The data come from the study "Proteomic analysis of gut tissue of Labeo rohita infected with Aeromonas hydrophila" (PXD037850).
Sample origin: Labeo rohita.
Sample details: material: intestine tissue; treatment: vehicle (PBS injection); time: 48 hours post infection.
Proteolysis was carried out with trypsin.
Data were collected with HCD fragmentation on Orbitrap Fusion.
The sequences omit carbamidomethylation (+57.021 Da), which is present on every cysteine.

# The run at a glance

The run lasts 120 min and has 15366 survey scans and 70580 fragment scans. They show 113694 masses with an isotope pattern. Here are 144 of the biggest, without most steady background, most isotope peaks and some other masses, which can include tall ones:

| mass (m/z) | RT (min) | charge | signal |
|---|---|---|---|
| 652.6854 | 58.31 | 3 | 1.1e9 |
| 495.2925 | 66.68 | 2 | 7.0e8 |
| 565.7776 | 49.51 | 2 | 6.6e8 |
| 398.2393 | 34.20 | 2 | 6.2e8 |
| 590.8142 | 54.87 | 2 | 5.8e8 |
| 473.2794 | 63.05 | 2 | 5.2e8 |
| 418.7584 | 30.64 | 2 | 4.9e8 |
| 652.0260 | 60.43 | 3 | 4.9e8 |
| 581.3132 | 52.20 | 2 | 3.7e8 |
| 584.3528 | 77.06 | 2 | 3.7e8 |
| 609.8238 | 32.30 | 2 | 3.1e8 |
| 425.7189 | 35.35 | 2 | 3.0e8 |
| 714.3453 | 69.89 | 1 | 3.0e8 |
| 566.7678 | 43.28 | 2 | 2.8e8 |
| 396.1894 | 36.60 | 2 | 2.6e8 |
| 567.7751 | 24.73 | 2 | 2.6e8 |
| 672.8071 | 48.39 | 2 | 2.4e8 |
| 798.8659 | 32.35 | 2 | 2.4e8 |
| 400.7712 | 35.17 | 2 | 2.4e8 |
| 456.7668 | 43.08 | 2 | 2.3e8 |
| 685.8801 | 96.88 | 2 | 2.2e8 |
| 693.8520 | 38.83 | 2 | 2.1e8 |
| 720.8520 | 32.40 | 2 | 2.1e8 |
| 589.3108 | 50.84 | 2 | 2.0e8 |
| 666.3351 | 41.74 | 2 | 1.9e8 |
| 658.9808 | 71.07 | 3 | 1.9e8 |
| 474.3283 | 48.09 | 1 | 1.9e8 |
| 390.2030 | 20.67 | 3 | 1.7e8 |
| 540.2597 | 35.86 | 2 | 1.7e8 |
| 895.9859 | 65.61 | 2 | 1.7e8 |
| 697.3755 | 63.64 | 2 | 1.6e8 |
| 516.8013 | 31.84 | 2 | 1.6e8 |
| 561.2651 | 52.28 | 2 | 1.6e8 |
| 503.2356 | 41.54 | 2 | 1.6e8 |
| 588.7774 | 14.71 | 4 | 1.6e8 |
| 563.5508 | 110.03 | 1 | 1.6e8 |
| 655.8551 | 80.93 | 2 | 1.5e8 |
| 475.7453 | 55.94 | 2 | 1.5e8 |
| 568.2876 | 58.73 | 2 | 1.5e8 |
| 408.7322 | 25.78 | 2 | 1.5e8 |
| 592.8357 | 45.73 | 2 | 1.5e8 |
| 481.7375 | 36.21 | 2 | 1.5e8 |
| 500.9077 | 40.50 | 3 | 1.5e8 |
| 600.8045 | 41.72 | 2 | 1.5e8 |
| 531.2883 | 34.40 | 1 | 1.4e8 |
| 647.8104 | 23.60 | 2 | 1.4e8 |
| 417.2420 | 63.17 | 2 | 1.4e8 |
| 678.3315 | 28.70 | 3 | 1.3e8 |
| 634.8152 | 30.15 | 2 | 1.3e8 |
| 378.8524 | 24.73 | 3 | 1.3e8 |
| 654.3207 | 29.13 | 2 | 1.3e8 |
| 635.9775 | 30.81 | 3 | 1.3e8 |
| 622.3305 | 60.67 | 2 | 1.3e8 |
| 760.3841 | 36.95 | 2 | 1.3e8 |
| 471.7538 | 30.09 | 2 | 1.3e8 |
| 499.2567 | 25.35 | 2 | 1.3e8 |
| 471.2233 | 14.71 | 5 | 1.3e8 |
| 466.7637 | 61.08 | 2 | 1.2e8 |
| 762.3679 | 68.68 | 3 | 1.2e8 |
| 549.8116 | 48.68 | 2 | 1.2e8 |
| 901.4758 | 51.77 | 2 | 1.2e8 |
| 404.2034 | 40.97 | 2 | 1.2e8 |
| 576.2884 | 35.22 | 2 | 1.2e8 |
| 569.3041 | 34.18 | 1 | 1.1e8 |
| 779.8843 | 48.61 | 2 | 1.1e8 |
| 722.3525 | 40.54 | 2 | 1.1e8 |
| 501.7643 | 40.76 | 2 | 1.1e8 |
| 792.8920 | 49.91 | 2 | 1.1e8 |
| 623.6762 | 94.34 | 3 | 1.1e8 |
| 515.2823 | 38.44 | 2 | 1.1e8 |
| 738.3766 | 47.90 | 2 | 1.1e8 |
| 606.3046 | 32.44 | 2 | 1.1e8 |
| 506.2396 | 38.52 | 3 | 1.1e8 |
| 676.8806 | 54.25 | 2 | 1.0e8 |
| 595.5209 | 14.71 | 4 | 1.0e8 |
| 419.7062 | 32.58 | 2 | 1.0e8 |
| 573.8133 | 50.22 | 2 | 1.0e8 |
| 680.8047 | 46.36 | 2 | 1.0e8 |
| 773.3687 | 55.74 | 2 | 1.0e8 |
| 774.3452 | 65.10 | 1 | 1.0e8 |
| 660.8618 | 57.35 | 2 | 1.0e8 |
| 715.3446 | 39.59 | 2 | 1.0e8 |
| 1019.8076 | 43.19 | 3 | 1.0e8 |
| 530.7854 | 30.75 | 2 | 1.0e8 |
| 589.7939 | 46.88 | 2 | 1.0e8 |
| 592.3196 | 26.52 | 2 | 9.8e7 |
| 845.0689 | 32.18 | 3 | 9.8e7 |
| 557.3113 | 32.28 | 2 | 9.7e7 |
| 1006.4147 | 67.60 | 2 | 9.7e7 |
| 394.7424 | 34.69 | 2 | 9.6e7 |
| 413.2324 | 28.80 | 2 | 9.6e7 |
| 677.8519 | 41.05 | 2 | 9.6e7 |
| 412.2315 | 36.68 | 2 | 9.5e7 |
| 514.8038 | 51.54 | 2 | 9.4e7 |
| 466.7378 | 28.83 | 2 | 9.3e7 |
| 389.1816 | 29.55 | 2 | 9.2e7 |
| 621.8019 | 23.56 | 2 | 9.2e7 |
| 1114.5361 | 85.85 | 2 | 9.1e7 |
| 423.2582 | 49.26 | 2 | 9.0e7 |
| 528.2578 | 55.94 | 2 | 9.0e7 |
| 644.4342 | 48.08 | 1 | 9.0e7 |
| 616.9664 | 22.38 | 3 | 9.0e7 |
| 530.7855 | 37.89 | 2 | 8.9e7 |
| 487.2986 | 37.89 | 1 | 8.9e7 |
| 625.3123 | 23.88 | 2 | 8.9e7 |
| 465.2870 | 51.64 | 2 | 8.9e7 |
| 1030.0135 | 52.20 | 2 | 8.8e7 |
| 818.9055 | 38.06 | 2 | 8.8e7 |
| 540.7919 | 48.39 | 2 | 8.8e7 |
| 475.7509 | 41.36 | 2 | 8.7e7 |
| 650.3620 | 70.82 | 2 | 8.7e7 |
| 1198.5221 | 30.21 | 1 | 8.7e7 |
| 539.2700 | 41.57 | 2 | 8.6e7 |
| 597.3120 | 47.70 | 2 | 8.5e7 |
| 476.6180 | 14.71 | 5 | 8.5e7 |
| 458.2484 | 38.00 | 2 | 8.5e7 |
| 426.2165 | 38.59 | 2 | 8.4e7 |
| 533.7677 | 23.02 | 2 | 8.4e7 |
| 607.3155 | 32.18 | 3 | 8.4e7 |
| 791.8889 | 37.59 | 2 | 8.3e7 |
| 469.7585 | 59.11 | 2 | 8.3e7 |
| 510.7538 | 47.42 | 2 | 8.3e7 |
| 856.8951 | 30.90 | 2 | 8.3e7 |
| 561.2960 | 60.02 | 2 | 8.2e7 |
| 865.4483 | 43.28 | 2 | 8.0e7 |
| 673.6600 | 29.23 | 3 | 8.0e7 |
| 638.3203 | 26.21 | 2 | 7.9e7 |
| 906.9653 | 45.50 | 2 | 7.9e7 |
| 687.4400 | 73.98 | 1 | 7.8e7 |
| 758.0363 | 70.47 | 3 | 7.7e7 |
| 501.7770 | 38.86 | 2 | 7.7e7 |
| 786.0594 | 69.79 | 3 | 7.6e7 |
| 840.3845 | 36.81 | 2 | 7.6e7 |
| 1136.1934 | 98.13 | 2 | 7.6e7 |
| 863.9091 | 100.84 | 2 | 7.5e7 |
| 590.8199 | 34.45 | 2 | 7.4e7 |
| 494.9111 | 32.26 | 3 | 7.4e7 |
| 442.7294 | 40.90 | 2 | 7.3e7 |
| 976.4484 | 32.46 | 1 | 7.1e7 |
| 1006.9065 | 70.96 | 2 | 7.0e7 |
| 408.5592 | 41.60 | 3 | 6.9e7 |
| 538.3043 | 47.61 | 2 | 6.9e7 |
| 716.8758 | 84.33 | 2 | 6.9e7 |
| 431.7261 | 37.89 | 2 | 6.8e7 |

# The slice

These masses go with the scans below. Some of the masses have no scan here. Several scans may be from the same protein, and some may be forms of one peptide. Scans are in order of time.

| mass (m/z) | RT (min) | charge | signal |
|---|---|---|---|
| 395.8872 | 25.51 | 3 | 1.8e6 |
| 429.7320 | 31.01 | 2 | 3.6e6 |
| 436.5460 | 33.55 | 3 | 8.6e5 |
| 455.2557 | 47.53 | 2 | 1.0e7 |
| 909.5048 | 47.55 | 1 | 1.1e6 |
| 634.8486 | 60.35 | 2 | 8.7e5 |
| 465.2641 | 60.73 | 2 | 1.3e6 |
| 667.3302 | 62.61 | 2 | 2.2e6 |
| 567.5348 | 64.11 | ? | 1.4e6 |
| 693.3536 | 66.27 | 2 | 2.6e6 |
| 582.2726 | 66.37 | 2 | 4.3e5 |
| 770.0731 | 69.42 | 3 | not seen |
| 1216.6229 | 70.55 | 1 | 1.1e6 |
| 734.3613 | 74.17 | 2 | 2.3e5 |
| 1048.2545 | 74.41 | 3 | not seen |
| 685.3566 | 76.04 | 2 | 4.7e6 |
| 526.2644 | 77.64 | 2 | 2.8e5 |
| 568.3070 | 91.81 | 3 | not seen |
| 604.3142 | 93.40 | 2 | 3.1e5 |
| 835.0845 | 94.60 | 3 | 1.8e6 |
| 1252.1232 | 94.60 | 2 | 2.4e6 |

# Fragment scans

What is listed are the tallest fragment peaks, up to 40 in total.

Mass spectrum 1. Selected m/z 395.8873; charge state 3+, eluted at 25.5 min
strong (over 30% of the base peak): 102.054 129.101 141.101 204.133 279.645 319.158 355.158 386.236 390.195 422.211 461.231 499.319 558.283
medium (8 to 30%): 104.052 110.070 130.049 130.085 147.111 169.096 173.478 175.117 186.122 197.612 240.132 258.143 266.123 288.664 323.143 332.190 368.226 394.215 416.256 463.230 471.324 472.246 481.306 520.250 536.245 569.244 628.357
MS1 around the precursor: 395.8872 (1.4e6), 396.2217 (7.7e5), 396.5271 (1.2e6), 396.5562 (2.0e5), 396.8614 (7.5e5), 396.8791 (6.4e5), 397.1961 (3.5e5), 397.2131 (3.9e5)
Sequences that fit:
* KTVGIEPAADGK - secure
From: Large ribosomal subunit protein eL28 (ROHU_004856, A0A498NGN3)
Peak annotations: 102.054 E immonium, 129.101 y1-H2O, 130.085 y1-NH3, 141.101 int(PA-CO), 147.111 y1, 169.096 int(PA), 186.122 y2-H2O, 204.133 y2, 240.132 int(PAA), 258.143 int(TVG), 279.645 y6++, 319.158 y3, 355.158 int(PAAD), 368.226 b4-H2O, 386.236 b4, 390.195 y4, 461.231 y5, 471.324 a5, 481.306 b5-H2O, 499.319 b5, 558.283 y6, 628.357 b6

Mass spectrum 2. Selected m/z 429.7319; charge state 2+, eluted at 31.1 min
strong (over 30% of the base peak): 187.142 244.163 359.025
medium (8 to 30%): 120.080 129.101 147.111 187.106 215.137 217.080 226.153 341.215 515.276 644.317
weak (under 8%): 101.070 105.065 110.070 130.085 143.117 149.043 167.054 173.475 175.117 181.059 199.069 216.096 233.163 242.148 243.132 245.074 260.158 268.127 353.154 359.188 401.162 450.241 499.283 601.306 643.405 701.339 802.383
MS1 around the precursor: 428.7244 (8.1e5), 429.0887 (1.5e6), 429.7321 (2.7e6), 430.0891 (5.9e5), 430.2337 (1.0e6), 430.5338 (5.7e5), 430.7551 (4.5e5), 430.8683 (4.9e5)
Sequences that fit:
* TLEGVDPK - secure
From: Rab GDP dissociation inhibitor (ROHU_025571, A0A498MEQ4)
Peak annotations: 129.101 y1-H2O, 130.085 y1-NH3, 147.111 y1, 187.142 a2, 215.137 b2, 226.153 y2-H2O, 243.132 int(LE), 244.163 y2, 359.188 y3, 401.162 int(EGVD), 515.276 y5, 644.317 y6

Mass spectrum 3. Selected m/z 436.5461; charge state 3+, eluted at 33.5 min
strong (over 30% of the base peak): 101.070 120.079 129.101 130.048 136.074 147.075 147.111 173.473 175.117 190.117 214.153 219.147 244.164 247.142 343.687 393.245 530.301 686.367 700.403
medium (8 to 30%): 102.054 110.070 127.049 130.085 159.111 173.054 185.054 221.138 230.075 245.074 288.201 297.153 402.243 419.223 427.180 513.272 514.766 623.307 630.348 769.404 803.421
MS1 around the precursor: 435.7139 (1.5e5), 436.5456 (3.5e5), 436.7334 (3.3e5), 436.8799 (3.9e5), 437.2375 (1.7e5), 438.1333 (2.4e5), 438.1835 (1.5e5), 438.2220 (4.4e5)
Sequences that fit:
* KKNDIFGDGADQ - uncertain
From: Rab GDP dissociation inhibitor (ROHU_025571, A0A498MEQ4), if the peptide is right
Peak annotations: 101.070 Q immonium, 120.079 F immonium, 129.101 b2++, 130.048 y1-NH3, 147.075 y1, 230.075 int(GDG), 245.074 y2-NH3, 514.766 b10-H2O++

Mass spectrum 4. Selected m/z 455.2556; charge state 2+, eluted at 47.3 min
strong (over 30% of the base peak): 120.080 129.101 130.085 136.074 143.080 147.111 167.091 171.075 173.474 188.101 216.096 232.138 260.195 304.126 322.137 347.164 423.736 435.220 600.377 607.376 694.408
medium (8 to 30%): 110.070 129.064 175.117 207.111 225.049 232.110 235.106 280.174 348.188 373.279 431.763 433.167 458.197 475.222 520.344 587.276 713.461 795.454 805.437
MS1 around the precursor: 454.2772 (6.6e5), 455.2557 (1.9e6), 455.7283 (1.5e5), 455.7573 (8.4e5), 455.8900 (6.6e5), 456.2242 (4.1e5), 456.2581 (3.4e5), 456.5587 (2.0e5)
Sequences that fit:
* NTSSFLIK - secure
From: Large ribosomal subunit protein eL28 (ROHU_004856, A0A498NGN3)
Peak annotations: 120.080 F immonium, 129.101 y1-H2O, 130.085 y1-NH3, 147.111 y1, 188.101 a2, 207.111 int(SF-CO), 216.096 b2, 235.106 int(SF), 260.195 y2, 304.126 int(SSF-H2O), 322.137 int(SSF), 348.188 int(SFL), 373.279 y3, 435.220 int(SSFL), 520.344 y4, 607.376 y5, 694.408 y6, 795.454 y7

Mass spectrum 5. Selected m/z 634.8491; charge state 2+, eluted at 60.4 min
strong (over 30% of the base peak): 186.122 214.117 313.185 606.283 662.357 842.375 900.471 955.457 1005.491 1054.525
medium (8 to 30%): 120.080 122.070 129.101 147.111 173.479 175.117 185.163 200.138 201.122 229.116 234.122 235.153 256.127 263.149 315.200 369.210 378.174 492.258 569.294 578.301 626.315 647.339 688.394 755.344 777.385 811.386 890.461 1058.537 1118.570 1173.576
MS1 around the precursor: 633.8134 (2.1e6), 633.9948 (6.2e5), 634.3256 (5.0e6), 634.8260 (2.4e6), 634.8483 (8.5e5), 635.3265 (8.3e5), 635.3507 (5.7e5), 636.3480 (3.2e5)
Sequences that fit:
* LPGTPDSIDVVR - probable
From: 28S ribosomal protein S36, mitochondrial (H4Q32_007490, A0ABQ8MG05)
Peak annotations: 175.117 y1, 369.210 b4, 492.258 y9-H2O++, 569.294 y11-H2O++, 578.301 y11++, 688.394 y6, 900.471 y8, 1058.537 y10

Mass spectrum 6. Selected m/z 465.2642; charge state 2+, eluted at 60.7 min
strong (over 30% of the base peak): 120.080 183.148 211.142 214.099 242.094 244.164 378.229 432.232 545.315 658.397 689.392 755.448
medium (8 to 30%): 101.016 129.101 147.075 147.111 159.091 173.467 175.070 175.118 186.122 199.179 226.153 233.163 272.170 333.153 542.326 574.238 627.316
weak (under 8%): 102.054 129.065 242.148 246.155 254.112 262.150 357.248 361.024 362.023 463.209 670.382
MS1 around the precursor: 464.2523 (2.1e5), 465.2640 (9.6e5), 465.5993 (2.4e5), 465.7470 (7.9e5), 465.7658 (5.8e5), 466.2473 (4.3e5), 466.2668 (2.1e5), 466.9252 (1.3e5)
Sequences that fit:
* SSPLLWAR - secure
From: Myeloid-associated differentiation marker-like protein (ROHU_015461, A0A498NPY9)
Peak annotations: 147.075 a2, 159.091 W immonium, 175.070 b2, 175.118 y1, 246.155 y2, 254.112 b3-H2O, 378.229 y6++, 432.232 y3, 545.315 y4, 658.397 y5, 755.448 y6

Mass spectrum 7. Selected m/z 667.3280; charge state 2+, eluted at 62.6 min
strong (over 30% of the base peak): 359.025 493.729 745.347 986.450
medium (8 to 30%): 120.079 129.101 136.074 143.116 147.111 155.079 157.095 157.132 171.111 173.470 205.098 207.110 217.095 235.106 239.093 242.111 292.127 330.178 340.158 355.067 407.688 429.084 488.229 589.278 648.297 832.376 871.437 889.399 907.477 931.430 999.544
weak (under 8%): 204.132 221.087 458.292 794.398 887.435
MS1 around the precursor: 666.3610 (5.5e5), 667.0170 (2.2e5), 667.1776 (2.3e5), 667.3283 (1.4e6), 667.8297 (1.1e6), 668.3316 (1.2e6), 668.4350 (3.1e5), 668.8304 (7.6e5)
Sequences that fit:
* FSLPGSPPESMGK - secure
From: Rab GDP dissociation inhibitor (ROHU_025571, A0A498MEQ4)
Peak annotations: 120.079 F immonium, 129.101 y1-H2O, 147.111 y1, 155.079 int(PG), 204.132 y2, 207.110 a2, 217.095 b2-H2O, 235.106 b2, 242.111 int(PGS), 330.178 b3-H2O, 407.688 y8-H2O++, 493.729 y10++, 648.297 y6, 745.347 y7, 832.376 y8, 889.399 y9, 986.450 y10

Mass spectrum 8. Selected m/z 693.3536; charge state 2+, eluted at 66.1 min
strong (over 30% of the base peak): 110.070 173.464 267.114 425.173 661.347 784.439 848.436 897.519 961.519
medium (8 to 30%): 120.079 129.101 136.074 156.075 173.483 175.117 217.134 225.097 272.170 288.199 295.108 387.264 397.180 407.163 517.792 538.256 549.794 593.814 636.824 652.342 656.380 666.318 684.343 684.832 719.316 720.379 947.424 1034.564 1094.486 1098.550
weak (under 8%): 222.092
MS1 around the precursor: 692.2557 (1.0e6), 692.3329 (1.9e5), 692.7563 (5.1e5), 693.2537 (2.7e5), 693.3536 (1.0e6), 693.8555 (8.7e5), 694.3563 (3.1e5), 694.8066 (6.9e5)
Sequences that fit:
* [+42.0106]-ASSHLQWM[+15.9949]VIR - secure
From: Large ribosomal subunit protein eL28 (ROHU_004856, A0A498NGN3)
Peak annotations: 110.070 H immonium, 175.117 y1, 288.199 y2, 387.264 y3, 397.180 a4, 407.163 b4-H2O, 425.173 b4, 517.792 y8-CH4SO++, 538.256 b5, 549.794 y8++, 636.824 y10++, 656.380 y5-CH4SO, 661.347 precursor-CH4SO++, 666.318 b6, 684.343 precursor-H2O++, 684.832 precursor-NH3++, 720.379 y5, 784.439 y6-CH4SO, 848.436 y6, 897.519 y7-CH4SO, 961.519 y7

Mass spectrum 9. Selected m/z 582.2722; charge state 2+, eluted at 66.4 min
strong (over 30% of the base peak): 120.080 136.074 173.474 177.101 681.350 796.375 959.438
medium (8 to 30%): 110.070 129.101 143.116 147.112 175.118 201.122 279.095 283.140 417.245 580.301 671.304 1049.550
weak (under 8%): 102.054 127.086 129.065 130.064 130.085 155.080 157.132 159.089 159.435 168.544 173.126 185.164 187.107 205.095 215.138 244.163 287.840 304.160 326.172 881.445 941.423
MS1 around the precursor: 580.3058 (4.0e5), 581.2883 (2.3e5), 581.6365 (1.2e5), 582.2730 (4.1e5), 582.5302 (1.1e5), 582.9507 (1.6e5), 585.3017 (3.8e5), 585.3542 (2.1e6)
Sequences that fit:
* GFYDTYLER - secure
From: 5-formyltetrahydrofolate cyclo-ligase (ROHU_021385, A0A498N9B9)
Peak annotations: 102.054 E immonium, 120.080 F immonium, 136.074 Y immonium, 175.118 y1, 177.101 a2, 205.095 b2, 279.095 int(YD), 304.160 y2, 417.245 y3, 580.301 y4, 681.350 y5, 796.375 y6, 941.423 y7-H2O, 959.438 y7

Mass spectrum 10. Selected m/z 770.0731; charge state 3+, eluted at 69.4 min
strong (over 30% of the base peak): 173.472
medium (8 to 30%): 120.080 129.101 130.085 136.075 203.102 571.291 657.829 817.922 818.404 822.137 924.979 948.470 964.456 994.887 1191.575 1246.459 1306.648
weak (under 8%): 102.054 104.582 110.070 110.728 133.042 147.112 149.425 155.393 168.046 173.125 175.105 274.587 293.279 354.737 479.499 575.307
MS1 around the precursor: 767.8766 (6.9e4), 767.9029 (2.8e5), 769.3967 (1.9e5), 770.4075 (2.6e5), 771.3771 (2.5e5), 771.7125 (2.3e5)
Sequences that fit:
* TTGSLTITNISTEHTGLTGLYK - uncertain
From: Tyrosine-protein kinase-like otk (H4Q32_028962, A0ABQ8LB81), if the peptide is right
Peak annotations: 102.054 E immonium, 110.070 H immonium, 129.101 y1-H2O, 130.085 y1-NH3, 136.075 Y immonium, 147.112 y1, 175.105 a2, 203.102 b2, 817.922 y15++, 924.979 y17++, 1306.648 y12

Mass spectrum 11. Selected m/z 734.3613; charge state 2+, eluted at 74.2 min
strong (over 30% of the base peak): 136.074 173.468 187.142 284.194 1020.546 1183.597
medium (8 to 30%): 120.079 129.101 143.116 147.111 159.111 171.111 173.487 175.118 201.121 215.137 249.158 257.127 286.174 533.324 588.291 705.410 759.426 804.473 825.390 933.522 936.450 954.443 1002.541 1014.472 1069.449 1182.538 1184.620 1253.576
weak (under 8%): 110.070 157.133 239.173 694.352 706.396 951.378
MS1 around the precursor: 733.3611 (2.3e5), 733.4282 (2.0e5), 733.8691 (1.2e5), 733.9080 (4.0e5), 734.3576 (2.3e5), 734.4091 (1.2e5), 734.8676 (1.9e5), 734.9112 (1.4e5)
Sequences that fit:
* TLALDEMDYIQR - secure
From: 28S ribosomal protein S36, mitochondrial (H4Q32_007490, A0ABQ8MG05)
Peak annotations: 136.074 Y immonium, 175.118 y1, 187.142 a2, 215.137 b2, 286.174 b3, 694.352 y5, 825.390 y6, 954.443 y7, 1069.449 y8, 1182.538 y9, 1253.576 y10

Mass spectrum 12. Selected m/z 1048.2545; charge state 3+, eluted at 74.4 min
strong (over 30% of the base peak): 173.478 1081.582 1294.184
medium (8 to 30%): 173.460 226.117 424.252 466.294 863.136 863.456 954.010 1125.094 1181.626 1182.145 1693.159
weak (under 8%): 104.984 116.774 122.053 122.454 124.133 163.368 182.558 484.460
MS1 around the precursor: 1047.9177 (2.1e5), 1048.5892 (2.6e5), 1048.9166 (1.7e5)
Sequences that fit:
* VLAASLPQISPSAPPPTASISPPPRPPGPVSR with an M+1 precursor - uncertain
From: 28S ribosomal protein S36, mitochondrial (H4Q32_007490, A0ABQ8MG05), if the peptide is right
Peak annotations: 424.252 b5-H2O, 954.010 y19++, 1081.582 y22++, 1125.094 y23++, 1181.626 y24++, 1294.184 y26++

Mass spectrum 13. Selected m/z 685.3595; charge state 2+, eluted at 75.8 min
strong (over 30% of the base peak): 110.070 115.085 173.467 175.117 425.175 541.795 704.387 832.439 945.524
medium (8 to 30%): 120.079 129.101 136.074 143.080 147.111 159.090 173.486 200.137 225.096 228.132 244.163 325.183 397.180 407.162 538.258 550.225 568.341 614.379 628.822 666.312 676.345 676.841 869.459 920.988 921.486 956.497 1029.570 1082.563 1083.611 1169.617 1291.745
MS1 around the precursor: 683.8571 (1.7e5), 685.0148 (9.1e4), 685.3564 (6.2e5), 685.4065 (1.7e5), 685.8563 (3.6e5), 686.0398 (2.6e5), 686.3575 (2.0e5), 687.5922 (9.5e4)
Relative to scan 8, the neutral mass is about 15.99 Da lighter. Shared peaks include that scan's b4, b5, b6 and y1. Moved by the same mass, divided by the ion's charge: scan 8's y5 to 704.387, y6 to 832.439, y7 to 945.524, y8++ to 541.795, y10++ to 628.822.
Sequences that fit:
* [+42.0106]-ASSHLQWMVIR - secure
From: Large ribosomal subunit protein eL28 (ROHU_004856, A0A498NGN3)
Peak annotations: 110.070 H immonium, 159.090 W immonium, 175.117 y1, 225.096 int(SH), 397.180 a4, 407.162 b4-H2O, 425.175 b4, 538.258 b5, 541.795 y8++, 628.822 y10++, 666.312 b6, 676.345 precursor-H2O++, 676.841 precursor-NH3++, 704.387 y5, 832.439 y6, 945.524 y7, 1169.617 y9

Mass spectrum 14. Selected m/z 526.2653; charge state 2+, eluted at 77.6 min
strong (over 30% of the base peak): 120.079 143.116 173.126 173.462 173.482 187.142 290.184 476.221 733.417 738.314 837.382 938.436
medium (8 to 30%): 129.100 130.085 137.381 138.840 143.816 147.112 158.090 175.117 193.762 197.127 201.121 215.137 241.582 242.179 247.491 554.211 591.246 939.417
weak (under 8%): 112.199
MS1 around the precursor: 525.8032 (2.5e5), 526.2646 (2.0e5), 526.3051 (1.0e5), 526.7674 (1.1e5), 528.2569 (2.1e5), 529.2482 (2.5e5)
Sequences that fit:
* LTVFDWDR - secure
From: SUN domain-containing 1-like isoform X1 (ROHU_005239, A0A498N3A5)
Peak annotations: 120.079 F immonium, 158.090 y1-NH3, 173.126 int(TV-CO), 175.117 y1, 187.142 a2, 197.127 b2-H2O, 201.121 int(TV), 215.137 b2, 476.221 y3, 591.246 y4, 738.314 y5, 837.382 y6, 938.436 y7

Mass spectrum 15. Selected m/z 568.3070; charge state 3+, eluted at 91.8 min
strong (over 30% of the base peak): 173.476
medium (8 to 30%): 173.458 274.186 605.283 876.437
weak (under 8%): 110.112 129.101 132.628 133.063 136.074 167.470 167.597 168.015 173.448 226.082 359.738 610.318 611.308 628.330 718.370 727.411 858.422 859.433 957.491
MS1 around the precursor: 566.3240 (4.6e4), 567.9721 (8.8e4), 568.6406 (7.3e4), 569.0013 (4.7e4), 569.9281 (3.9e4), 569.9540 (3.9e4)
Sequences that fit: unknown

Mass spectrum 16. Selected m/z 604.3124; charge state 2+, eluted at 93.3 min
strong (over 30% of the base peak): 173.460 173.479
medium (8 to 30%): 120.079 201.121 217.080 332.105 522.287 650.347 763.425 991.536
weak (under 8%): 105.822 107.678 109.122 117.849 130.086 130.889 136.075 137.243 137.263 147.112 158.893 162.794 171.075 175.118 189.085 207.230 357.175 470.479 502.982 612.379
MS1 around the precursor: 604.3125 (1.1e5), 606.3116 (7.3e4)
Sequences that fit:
* TDDILQDIFK - secure
From: 5-formyltetrahydrofolate cyclo-ligase (ROHU_021385, A0A498N9B9)
Peak annotations: 120.079 F immonium, 130.086 y1-NH3, 147.112 y1, 189.085 a2, 217.080 b2, 332.105 b3, 357.175 int(LQD), 522.287 y4, 650.347 y5, 763.425 y6, 991.536 y8

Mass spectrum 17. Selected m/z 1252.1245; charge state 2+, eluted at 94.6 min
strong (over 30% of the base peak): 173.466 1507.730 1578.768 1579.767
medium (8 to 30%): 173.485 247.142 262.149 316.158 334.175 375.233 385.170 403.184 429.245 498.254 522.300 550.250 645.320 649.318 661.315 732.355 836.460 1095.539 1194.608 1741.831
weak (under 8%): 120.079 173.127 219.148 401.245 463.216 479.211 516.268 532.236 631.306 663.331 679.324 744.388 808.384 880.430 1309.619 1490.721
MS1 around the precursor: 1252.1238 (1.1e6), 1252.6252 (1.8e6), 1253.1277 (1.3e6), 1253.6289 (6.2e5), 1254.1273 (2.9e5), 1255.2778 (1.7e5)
Sequences that fit:
* FVSISDLYAPTDVGSDSQVFISR - secure
From: Rab GDP dissociation inhibitor (ROHU_025571, A0A498MEQ4)
Peak annotations: 120.079 F immonium, 219.148 a2, 247.142 b2, 262.149 y2, 334.175 b3, 375.233 y3, 385.170 int(APTD), 429.245 b4-H2O, 463.216 int(DLYA), 479.211 int(SDLY), 522.300 y4, 631.306 b6-H2O, 649.318 b6, 744.388 b7-H2O, 836.460 y7, 1095.539 y10, 1194.608 b11, 1309.619 b12, 1507.730 y14, 1578.768 y15, 1579.767 y15 isotope, 1741.831 y16

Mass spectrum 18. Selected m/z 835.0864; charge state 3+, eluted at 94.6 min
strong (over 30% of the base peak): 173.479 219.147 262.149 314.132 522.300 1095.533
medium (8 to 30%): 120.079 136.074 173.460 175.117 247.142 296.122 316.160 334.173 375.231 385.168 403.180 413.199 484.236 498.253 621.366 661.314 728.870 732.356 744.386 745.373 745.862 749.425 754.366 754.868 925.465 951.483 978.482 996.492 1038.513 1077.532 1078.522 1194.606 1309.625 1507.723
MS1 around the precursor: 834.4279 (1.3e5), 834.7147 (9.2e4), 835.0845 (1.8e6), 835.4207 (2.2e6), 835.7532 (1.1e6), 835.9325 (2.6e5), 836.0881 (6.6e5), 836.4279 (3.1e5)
The same neutral mass as scan 17, in a different charge state and at about the same time. Recurring here: scan 17's b2, b3, b12, y2, y3, y4, y10 and y14.
Sequences that fit:
* FVSISDLYAPTDVGSDSQVFISR - secure
From: Rab GDP dissociation inhibitor (ROHU_025571, A0A498MEQ4)
Peak annotations: 120.079 F immonium, 136.074 Y immonium, 175.117 y1, 219.147 a2, 247.142 b2, 262.149 y2, 296.122 int(PTD-H2O), 314.132 int(PTD), 316.160 b3-H2O, 334.173 b3, 375.231 y3, 385.168 int(APTD), 403.180 int(SISD), 413.199 int(PTDV), 522.300 y4, 621.366 y5, 744.386 b7-H2O, 749.425 y6, 754.366 y14++, 754.868 y14++ isotope, 925.465 b8, 951.483 y8, 978.482 b9-H2O, 996.492 b9, 1038.513 y9, 1077.532 y10-H2O, 1095.533 y10, 1309.625 b12, 1507.723 y14

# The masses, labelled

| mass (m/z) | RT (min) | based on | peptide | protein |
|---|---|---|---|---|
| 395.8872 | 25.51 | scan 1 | KTVGIEPAADGK | Large ribosomal subunit protein eL28 (A0A498NGN3) |
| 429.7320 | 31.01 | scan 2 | TLEGVDPK | Rab GDP dissociation inhibitor (A0A498MEQ4) |
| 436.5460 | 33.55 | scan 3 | KKNDIFGDGADQ (uncertain) | Rab GDP dissociation inhibitor (A0A498MEQ4), if the peptide is right |
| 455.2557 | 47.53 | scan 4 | NTSSFLIK | Large ribosomal subunit protein eL28 (A0A498NGN3) |
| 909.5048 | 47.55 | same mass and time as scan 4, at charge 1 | NTSSFLIK | Large ribosomal subunit protein eL28 (A0A498NGN3) |
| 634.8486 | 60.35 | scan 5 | LPGTPDSIDVVR | 28S ribosomal protein S36, mitochondrial (A0ABQ8MG05) |
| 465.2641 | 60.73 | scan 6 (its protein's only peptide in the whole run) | SSPLLWAR | Myeloid-associated differentiation marker-like protein (A0A498NPY9) (rests on one peptide) |
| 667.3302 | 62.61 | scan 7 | FSLPGSPPESMGK | Rab GDP dissociation inhibitor (A0A498MEQ4) |
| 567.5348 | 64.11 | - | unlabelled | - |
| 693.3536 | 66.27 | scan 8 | [+42.0106]-ASSHLQWM[+15.9949]VIR | Large ribosomal subunit protein eL28 (A0A498NGN3) |
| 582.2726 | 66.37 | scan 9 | GFYDTYLER | 5-formyltetrahydrofolate cyclo-ligase (A0A498N9B9) |
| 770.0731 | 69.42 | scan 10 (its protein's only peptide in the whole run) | TTGSLTITNISTEHTGLTGLYK (uncertain) | Tyrosine-protein kinase-like otk (A0ABQ8LB81), if the peptide is right (rests on one peptide) |
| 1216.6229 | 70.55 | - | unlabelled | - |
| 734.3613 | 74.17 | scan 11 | TLALDEMDYIQR | 28S ribosomal protein S36, mitochondrial (A0ABQ8MG05) |
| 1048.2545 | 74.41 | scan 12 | VLAASLPQISPSAPPPTASISPPPRPPGPVSR with an M+1 precursor (uncertain) | 28S ribosomal protein S36, mitochondrial (A0ABQ8MG05), if the peptide is right |
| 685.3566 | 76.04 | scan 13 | [+42.0106]-ASSHLQWMVIR | Large ribosomal subunit protein eL28 (A0A498NGN3) |
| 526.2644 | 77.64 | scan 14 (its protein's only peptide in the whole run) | LTVFDWDR | SUN domain-containing 1-like isoform X1 (A0A498N3A5) (rests on one peptide) |
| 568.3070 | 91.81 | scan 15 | unlabelled | - |
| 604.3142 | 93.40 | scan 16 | TDDILQDIFK | 5-formyltetrahydrofolate cyclo-ligase (A0A498N9B9) |
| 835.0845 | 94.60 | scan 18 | FVSISDLYAPTDVGSDSQVFISR | Rab GDP dissociation inhibitor (A0A498MEQ4) |
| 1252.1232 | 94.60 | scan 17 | FVSISDLYAPTDVGSDSQVFISR | Rab GDP dissociation inhibitor (A0A498MEQ4) |

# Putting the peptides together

- Scans 1, 4, 8 and 13: 3 peptides of Large ribosomal subunit protein eL28 (ROHU_004856, A0A498NGN3). These scans cover residues 9-27 and 55-66 of its 145 residues.
- Scans 2, 7, 17 and 18: 3 peptides of Rab GDP dissociation inhibitor (ROHU_025571, A0A498MEQ4). These scans cover residues 277-289, 378-385 and 601-623 of its 669 residues. Scan 3 may belong here too.
- Scans 5 and 11: 2 peptides of 28S ribosomal protein S36, mitochondrial (H4Q32_007490, A0ABQ8MG05). These scans cover residues 78-89 and 99-110 of its 114 residues. Scan 12 may belong here too.
- Scans 9 and 16: 2 peptides of 5-formyltetrahydrofolate cyclo-ligase (ROHU_021385, A0A498N9B9). These scans cover residues 79-88 and 167-175 of its 217 residues.